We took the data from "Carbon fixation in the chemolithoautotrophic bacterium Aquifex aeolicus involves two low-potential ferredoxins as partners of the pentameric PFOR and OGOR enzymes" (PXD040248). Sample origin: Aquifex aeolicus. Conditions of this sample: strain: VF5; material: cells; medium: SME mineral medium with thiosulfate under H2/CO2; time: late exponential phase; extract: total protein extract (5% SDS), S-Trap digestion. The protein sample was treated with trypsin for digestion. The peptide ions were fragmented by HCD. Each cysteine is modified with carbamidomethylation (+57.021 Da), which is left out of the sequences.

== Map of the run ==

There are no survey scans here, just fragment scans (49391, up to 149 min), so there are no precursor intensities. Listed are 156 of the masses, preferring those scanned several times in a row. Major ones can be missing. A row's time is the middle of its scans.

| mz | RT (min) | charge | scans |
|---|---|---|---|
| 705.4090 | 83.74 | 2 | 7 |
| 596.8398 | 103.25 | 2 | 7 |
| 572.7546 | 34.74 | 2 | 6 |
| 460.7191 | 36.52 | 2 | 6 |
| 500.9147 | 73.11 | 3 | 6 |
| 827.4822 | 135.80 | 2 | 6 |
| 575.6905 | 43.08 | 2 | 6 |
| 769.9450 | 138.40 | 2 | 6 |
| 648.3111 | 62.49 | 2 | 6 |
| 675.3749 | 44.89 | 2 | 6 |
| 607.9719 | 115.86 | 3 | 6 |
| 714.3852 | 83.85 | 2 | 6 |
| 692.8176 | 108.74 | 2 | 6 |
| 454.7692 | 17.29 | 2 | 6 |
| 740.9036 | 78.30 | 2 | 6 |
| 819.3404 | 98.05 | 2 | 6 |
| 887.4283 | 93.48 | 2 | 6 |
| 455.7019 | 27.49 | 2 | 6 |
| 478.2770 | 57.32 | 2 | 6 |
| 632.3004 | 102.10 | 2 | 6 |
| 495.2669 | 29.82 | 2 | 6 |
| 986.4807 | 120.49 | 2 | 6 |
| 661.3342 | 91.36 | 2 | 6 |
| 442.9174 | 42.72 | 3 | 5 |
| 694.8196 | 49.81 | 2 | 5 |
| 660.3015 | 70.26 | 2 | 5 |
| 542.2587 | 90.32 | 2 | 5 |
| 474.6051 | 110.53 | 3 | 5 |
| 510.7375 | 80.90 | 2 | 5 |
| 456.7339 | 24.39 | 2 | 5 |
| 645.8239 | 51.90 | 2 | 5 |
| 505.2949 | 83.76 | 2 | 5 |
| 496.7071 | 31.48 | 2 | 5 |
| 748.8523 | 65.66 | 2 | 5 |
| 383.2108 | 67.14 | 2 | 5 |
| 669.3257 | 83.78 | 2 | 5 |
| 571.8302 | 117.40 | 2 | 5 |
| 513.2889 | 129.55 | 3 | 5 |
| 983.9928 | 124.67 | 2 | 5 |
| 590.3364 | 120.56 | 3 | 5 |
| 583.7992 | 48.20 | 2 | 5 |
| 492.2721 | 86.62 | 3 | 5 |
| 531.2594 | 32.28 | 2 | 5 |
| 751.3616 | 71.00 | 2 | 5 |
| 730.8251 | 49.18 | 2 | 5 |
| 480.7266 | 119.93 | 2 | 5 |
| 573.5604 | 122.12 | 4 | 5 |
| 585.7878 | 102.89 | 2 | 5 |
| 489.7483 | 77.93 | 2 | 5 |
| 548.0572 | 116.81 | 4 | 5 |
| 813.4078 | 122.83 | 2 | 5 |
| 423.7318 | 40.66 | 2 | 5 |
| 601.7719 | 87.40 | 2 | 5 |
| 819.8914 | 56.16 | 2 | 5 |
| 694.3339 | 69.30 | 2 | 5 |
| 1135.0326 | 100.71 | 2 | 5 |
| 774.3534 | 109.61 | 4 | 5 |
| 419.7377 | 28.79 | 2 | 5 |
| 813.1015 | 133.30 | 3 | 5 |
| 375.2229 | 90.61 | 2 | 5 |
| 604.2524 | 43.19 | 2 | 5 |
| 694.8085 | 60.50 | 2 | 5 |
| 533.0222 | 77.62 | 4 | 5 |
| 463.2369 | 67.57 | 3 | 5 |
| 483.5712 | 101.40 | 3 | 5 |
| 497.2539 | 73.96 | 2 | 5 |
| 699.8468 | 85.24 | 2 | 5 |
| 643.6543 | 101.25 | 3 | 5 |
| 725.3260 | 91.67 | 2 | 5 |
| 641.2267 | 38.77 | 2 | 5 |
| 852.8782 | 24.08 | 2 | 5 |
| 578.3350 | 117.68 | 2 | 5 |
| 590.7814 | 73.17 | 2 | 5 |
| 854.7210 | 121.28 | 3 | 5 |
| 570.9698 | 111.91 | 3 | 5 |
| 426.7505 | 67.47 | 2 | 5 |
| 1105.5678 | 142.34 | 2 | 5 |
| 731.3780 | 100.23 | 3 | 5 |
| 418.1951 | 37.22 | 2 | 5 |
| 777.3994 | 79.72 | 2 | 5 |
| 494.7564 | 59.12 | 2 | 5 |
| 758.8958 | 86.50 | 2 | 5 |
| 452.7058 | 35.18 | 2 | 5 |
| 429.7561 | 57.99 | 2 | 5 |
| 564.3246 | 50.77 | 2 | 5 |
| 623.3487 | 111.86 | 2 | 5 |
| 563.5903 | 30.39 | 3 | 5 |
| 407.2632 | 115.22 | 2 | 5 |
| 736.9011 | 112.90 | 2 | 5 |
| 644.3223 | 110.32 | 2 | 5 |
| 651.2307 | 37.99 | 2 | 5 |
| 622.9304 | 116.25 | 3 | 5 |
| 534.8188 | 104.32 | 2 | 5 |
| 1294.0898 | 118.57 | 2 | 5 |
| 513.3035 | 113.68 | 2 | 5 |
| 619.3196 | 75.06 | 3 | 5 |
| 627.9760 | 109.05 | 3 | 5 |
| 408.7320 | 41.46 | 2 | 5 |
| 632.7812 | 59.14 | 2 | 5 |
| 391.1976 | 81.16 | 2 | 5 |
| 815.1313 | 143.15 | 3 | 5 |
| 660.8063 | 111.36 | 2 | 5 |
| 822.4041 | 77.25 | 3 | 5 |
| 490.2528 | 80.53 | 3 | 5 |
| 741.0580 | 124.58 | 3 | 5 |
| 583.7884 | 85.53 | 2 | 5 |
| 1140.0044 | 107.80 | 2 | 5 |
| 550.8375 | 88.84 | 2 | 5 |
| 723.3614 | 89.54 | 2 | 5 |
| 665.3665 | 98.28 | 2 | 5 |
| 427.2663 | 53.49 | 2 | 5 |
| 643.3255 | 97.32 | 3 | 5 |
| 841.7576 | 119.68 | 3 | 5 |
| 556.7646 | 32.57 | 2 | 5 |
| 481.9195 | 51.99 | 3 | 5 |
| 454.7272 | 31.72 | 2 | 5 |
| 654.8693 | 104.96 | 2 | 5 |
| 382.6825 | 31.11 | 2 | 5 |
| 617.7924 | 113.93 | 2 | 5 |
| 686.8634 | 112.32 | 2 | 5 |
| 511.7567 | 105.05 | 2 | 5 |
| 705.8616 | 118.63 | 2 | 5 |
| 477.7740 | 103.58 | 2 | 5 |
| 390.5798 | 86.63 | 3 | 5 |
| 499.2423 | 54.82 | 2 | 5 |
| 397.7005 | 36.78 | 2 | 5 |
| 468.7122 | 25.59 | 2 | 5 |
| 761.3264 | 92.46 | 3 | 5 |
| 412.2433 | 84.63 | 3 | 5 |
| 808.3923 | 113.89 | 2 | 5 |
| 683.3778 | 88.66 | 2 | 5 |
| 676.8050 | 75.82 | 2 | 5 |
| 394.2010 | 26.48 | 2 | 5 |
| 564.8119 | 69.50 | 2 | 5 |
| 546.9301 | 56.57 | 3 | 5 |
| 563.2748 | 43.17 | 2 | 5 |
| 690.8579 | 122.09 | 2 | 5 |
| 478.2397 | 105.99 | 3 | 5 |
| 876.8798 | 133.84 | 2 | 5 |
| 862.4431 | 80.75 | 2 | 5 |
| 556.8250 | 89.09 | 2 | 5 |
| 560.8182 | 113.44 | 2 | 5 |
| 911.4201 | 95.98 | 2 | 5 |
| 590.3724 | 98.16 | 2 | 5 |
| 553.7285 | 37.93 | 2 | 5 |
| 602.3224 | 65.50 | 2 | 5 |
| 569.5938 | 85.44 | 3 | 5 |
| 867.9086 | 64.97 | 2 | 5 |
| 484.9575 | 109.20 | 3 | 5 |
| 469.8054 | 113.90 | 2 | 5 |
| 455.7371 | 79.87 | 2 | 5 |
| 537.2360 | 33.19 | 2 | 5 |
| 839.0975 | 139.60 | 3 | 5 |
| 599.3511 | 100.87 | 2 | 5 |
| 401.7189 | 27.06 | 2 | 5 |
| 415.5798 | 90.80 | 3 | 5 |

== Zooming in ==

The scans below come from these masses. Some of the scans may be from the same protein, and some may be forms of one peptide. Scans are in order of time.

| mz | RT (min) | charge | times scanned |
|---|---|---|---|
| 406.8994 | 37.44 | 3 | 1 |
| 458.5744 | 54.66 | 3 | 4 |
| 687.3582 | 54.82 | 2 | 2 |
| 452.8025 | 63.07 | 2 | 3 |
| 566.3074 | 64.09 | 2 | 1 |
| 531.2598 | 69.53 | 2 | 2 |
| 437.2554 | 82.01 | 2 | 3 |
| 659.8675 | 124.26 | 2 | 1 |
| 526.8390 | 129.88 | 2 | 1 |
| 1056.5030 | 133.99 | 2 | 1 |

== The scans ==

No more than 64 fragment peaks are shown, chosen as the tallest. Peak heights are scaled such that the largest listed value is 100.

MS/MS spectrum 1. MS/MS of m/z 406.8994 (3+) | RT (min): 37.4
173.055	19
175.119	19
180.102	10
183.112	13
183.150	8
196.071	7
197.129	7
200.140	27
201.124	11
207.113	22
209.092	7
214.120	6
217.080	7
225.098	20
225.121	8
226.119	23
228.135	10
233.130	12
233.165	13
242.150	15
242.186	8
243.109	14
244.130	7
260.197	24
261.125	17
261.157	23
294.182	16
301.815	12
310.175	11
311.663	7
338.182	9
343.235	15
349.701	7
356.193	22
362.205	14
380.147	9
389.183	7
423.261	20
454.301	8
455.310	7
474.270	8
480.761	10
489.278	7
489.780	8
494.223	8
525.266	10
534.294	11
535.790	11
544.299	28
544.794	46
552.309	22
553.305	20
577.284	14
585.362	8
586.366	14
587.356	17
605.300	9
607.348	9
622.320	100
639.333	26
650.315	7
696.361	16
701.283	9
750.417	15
Peak assignments: 261.157 -> y2 | 362.205 -> y3 | 525.266 -> y4 | 622.320 -> y5 | 311.663 -> y5^2 | 750.417 -> y6 | 489.278 -> y8^2 | 553.305 -> y9^2 | 242.150 -> b2 | 356.193 -> b3 | 244.130 -> y2-NH3 | 605.300 -> y5-NH3 | 480.761 -> y8-NH3^2 | 544.299 -> y9-H2O^2 | 544.794 -> y9-NH3^2 | 225.121 -> b2-NH3 | 338.182 -> b3-H2O | 489.780 -> y8^2 isotope
Call: IQNLKPYTNK
Est. probability: 0.99
Source protein: Endonuclease MutS2 (mutS2, O67287)

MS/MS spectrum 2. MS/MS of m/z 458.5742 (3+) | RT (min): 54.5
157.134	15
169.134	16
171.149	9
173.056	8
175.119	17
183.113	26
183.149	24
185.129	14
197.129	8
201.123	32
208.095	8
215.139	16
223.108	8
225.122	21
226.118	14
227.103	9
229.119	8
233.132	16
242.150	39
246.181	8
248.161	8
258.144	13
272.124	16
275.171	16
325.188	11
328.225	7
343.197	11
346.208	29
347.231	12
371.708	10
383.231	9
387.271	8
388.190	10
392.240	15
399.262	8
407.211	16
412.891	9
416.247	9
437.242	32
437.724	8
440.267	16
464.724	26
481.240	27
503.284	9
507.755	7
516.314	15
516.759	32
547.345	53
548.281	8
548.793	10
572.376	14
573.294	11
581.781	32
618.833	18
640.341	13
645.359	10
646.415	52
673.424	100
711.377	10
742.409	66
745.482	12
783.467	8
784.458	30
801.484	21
Peak assignments: 248.161 -> y2 | 416.247 -> y4 | 503.284 -> y5 | 640.341 -> y6 | 711.377 -> y7 | 437.724 -> y8^2 | 481.240 -> y9^2 | 516.759 -> y10^2 | 573.294 -> y11^2 | 229.119 -> b2 | 507.755 -> y10-H2O^2 | 201.123 -> a2
Call: EVLASYAHSPATK
Est. probability: 0.90
Source protein: Endonuclease MutS2 (mutS2, O67287)

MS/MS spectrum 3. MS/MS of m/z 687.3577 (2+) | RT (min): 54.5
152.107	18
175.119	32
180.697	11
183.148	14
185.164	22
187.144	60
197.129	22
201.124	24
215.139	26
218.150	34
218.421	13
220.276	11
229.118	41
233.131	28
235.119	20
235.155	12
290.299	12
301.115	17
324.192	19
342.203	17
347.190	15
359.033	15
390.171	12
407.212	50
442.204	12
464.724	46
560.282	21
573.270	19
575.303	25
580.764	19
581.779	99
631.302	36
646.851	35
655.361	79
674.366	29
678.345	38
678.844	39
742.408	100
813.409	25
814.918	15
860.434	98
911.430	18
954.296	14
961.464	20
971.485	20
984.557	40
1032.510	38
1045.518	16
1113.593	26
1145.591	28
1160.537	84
Peak assignments: 961.464 -> y9 | 1032.510 -> y10 | 1145.591 -> y11 | 229.118 -> b2 | 342.203 -> b3 | 347.190 -> y7-H2O^2 | 324.192 -> b3-H2O | 201.124 -> a2 | 678.345 -> precursor-H2O^2 | 678.844 -> precursor-NH3^2
Call: EVLASYAHSPATK
Est. probability: 0.90
Source protein: Endonuclease MutS2 (mutS2, O67287)

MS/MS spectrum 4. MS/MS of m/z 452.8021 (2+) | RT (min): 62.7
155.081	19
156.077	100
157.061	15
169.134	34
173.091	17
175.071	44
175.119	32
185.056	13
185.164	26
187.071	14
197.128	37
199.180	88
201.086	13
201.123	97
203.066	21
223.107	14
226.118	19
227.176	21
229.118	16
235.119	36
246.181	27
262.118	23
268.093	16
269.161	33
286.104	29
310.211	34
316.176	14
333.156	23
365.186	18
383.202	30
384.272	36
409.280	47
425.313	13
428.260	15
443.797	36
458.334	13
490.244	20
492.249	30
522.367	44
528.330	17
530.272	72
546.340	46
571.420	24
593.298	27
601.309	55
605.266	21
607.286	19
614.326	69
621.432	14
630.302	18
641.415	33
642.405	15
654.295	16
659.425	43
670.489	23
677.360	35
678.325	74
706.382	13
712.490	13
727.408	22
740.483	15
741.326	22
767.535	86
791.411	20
Peak assignments: 246.181 -> y2 | 458.334 -> y4 | 571.420 -> y5 | 670.489 -> y6 | 767.535 -> y7 | 384.272 -> y7^2 | 235.119 -> b2 | 546.340 -> b5 | 659.425 -> b6 | 316.176 -> b3-H2O | 528.330 -> b5-H2O | 641.415 -> b6-H2O | 740.483 -> b7-H2O | 443.797 -> precursor-H2O^2 | 310.211 -> int PVL | 409.280 -> int PVLV | 425.313 -> int VLVL | 522.367 -> int PVLVL | 621.432 -> int PVLVLV
Call: HPVLVLVK
Est. probability: 0.99
Source protein: Endonuclease MutS2 (mutS2, O67287)

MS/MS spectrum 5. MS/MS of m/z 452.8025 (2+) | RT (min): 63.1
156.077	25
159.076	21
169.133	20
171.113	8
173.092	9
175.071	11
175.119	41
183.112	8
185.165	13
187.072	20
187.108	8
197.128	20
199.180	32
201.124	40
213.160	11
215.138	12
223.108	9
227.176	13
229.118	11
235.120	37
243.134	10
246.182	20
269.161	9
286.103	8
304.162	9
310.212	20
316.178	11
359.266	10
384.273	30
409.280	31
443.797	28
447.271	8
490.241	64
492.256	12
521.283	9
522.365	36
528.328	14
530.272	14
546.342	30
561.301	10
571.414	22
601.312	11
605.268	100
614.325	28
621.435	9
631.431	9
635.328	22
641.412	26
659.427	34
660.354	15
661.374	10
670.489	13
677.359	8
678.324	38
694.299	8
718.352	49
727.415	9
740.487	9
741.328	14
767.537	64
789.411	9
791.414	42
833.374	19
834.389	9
The same precursor as scan 4 and at about the same time. Recurring here: that scan's b2, b5, b6, y2, y5, y6, y7 and y7^2.
Peak assignments: 246.182 -> y2 | 359.266 -> y3 | 571.414 -> y5 | 670.489 -> y6 | 767.537 -> y7 | 384.273 -> y7^2 | 235.120 -> b2 | 447.271 -> b4 | 546.342 -> b5 | 659.427 -> b6 | 316.178 -> b3-H2O | 528.328 -> b5-H2O | 641.412 -> b6-H2O | 740.487 -> b7-H2O | 631.431 -> a6 | 443.797 -> precursor-H2O^2 | 310.212 -> int PVL | 409.280 -> int PVLV | 522.365 -> int PVLVL | 621.435 -> int PVLVLV
Call: HPVLVLVK
Est. probability: 0.99
Source protein: Endonuclease MutS2 (mutS2, O67287)

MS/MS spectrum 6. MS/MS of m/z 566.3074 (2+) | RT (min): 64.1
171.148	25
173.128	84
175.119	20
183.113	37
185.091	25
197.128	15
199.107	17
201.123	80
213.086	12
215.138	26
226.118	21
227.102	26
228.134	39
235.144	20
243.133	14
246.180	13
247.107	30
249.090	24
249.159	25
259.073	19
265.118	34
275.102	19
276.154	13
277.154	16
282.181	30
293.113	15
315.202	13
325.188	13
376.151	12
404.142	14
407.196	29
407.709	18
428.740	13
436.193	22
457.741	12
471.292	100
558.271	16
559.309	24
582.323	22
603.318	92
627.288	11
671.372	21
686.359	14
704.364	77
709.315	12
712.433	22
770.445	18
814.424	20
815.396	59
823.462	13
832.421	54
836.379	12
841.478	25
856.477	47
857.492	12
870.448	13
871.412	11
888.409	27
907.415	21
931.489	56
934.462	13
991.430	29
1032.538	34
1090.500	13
Peak assignments: 276.154 -> y2 | 407.196 -> y3 | 603.318 -> y5 | 704.364 -> y6 | 832.421 -> y7 | 931.489 -> y8 | 1032.538 -> y9 | 201.123 -> b2 | 686.359 -> y6-H2O | 815.396 -> y7-NH3 | 407.709 -> y7-H2O^2 | 183.113 -> b2-H2O | 282.181 -> b3-H2O | 173.128 -> a2 | 197.128 -> int PV | 199.107 -> int TP | 228.134 -> int VQ
Call: VTVQTPVMEK
Est. probability: 0.99
Source protein: Endonuclease MutS2 (mutS2, O67287)

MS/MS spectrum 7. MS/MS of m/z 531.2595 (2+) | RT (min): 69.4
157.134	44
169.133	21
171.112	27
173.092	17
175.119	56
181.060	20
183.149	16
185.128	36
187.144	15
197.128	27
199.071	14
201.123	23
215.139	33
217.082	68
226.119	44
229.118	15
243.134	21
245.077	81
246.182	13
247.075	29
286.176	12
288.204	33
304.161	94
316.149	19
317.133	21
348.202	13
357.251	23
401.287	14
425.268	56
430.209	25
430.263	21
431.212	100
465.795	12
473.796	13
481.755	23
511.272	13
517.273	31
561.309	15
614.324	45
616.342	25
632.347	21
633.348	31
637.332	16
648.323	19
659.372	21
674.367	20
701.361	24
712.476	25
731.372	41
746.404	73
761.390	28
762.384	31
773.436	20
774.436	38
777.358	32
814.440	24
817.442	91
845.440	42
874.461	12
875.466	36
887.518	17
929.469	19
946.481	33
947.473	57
Peak assignments: 175.119 -> y1 | 288.204 -> y2 | 401.287 -> y3 | 659.372 -> y5 | 746.404 -> y6 | 817.442 -> y7 | 946.481 -> y8 | 245.077 -> b2 | 217.082 -> a2
Call: DEASEELLR
Est. probability: 0.99
Source protein: Endonuclease MutS2 (mutS2, O67287)

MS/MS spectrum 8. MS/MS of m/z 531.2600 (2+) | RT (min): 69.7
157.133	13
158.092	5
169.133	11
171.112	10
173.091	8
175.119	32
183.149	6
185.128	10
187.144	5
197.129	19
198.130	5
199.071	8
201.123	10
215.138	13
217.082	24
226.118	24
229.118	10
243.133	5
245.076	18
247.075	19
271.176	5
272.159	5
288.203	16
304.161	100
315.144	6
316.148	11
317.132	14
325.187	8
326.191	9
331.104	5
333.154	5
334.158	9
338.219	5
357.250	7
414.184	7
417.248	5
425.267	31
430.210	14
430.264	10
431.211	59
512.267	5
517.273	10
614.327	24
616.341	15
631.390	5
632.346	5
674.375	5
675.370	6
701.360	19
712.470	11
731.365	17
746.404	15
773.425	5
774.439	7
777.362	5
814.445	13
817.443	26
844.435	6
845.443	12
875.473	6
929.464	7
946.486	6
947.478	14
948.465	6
The same precursor as scan 7 and at about the same time. The peaks in common include scan 7's b2, y1, y2, y6, y7 and y8.
Peak assignments: 175.119 -> y1 | 288.203 -> y2 | 746.404 -> y6 | 817.443 -> y7 | 946.486 -> y8 | 245.076 -> b2 | 158.092 -> y1-NH3 | 271.176 -> y2-NH3 | 929.464 -> y8-NH3 | 217.082 -> a2
Call: DEASEELLR
Est. probability: 0.90
Source protein: Endonuclease MutS2 (mutS2, O67287)

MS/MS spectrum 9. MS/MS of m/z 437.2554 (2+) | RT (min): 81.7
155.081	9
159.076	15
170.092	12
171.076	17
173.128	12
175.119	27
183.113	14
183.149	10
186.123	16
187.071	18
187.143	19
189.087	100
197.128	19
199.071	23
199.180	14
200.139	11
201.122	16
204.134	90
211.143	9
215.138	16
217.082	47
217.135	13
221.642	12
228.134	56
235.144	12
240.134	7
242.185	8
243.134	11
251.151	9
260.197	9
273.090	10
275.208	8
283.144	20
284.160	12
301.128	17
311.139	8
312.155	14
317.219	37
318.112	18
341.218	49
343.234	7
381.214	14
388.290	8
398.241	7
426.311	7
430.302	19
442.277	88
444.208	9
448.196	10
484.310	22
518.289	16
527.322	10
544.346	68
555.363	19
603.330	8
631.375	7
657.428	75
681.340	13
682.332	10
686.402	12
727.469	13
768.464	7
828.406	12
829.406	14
Peak assignments: 204.134 -> y2 | 317.219 -> y3 | 430.302 -> y4 | 544.346 -> y5 | 657.428 -> y6 | 217.082 -> b2 | 444.208 -> b4 | 186.123 -> y2-H2O | 527.322 -> y5-NH3 | 199.071 -> b2-H2O | 312.155 -> b3-H2O | 189.087 -> a2 | 341.218 -> int LNL | 398.241 -> int NLIG
Call: DTLNLIGK
Est. probability: 0.99
Source protein: Endonuclease MutS2 (mutS2, O67287)

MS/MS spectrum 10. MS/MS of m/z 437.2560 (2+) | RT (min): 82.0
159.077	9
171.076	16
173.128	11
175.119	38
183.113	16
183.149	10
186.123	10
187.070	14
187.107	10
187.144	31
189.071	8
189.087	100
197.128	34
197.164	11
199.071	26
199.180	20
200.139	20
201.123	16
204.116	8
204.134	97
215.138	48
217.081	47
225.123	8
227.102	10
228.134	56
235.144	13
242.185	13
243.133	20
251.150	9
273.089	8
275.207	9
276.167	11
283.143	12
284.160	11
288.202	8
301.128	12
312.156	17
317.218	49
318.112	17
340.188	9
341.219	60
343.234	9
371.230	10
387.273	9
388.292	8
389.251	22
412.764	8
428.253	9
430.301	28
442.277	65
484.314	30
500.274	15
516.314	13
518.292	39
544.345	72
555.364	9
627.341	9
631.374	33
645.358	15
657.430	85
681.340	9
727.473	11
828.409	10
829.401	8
The same precursor as scan 9 and at about the same time. Recurring here: that scan's b2, y2, y3, y4, y5 and y6.
Peak assignments: 204.134 -> y2 | 317.218 -> y3 | 430.301 -> y4 | 544.345 -> y5 | 657.430 -> y6 | 217.081 -> b2 | 186.123 -> y2-H2O | 187.107 -> y2-NH3 | 371.230 -> y7-NH3^2 | 199.071 -> b2-H2O | 312.156 -> b3-H2O | 189.087 -> a2 | 428.253 -> precursor-H2O^2 | 341.219 -> int LNL
Call: DTLNLIGK
Est. probability: 0.98
Source protein: Endonuclease MutS2 (mutS2, O67287)

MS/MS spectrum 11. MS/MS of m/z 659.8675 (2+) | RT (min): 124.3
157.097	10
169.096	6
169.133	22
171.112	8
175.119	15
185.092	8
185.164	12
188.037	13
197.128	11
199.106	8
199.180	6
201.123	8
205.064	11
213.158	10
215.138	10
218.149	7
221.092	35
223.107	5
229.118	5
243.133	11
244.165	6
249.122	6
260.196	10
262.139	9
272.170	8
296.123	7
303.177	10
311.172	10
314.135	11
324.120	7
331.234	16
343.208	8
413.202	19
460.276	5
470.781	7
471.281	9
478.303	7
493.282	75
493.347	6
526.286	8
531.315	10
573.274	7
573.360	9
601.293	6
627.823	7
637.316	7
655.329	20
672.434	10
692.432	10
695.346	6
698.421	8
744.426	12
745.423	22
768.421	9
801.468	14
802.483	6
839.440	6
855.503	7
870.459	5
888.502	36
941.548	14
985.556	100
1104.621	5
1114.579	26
Peak assignments: 218.149 -> y2 | 331.234 -> y3 | 460.276 -> y4 | 573.360 -> y5 | 672.434 -> y6 | 801.468 -> y7 | 888.502 -> y8 | 985.556 -> y9 | 493.282 -> y9^2 | 221.092 -> b2 | 201.123 -> y2-NH3 | 296.123 -> int PSE-H2O | 314.135 -> int PSE | 413.202 -> int PSEV | 526.286 -> int PSEVI | 655.329 -> int PSEVIE
Call: YGIPSEVIEIAK
Est. probability: 0.99
Source protein: Endonuclease MutS2 (mutS2, O67287)

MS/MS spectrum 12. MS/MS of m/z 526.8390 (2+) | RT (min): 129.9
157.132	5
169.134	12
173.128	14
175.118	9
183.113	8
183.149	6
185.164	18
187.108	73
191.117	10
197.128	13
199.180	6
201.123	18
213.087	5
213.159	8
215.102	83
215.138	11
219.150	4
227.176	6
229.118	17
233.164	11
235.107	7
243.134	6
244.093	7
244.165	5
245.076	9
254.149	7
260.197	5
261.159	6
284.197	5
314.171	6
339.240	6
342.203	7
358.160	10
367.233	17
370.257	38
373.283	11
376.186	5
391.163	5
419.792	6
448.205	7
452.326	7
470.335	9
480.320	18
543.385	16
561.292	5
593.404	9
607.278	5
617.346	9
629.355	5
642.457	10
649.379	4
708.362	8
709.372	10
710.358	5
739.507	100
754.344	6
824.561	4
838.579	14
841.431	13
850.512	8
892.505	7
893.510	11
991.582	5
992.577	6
Peak assignments: 260.197 -> y2 | 373.283 -> y3 | 543.385 -> y5 | 642.457 -> y6 | 739.507 -> y7 | 370.257 -> y7^2 | 838.579 -> y8 | 419.792 -> y8^2 | 215.102 -> b2 | 314.171 -> b3 | 187.108 -> a2 | 169.134 -> int VP-CO | 197.128 -> int VP | 199.180 -> int IL-CO | 227.176 -> int IL | 254.149 -> int PVG | 284.197 -> int GIL | 367.233 -> int PVGI | 480.320 -> int PVGIL | 593.404 -> int PVGILL
Call: DVVPVGILLK
Est. probability: 0.99
Source protein: Endonuclease MutS2 (mutS2, O67287)

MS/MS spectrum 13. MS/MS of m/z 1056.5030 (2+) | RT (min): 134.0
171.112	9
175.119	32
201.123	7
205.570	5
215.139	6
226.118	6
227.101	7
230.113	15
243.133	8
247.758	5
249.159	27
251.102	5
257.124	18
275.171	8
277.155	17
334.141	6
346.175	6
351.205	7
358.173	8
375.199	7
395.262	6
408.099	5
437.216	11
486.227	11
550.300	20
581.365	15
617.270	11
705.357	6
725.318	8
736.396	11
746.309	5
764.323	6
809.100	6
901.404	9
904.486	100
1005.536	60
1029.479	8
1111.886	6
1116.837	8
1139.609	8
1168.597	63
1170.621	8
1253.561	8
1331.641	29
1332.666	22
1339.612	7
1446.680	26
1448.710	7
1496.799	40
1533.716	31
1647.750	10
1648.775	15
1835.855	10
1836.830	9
Peak assignments: 175.119 -> y1 | 437.216 -> y3 | 550.300 -> y4 | 736.396 -> y6 | 904.486 -> y8 | 1005.536 -> y9 | 1168.597 -> y10 | 1331.641 -> y11 | 1446.680 -> y12 | 1533.716 -> y13 | 1647.750 -> y14 | 1835.855 -> y16 | 277.155 -> b2 | 346.175 -> b3-H2O | 764.323 -> b7-NH3 | 249.159 -> a2 | 251.102 -> int YS
Call: LYSTNSDYYTPASVLFDR
Est. probability: 0.99
Source protein: Endonuclease MutS2 (mutS2, O67287)
Another precursor seems to contribute: TQQQMPLFNTYSEVISVK (2+), giving 230.113 -> b2 | 358.173 -> b3 | 486.227 -> b4 | 617.270 -> b5 | 1496.799 -> y13

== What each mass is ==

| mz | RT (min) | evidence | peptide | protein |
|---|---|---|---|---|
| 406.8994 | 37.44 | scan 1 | IQNLKPYTNK | mutS2 |
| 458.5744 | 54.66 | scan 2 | EVLASYAHSPATK | mutS2 |
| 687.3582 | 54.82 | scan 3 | EVLASYAHSPATK | mutS2 |
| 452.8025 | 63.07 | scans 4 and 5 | HPVLVLVK | mutS2 |
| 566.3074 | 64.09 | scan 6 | VTVQTPVMEK | mutS2 |
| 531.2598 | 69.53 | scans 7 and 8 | DEASEELLR | mutS2 |
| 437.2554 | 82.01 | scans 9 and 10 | DTLNLIGK | mutS2 |
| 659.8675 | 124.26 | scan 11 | YGIPSEVIEIAK | mutS2 |
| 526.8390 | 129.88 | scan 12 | DVVPVGILLK | mutS2 |
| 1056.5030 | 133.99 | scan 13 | LYSTNSDYYTPASVLFDR | mutS2 |

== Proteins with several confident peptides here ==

- Scans 1, 2, 3, 4, 5, 6, 7, 8, 9, 10, 11, 12 and 13: 9 peptides of Endonuclease MutS2 (mutS2, O67287). These scans cover residues 16-28, 31-40, 143-151, 302-309, 311-320, 449-466, 492-503, 669-678 and 680-687 of its 762 residues.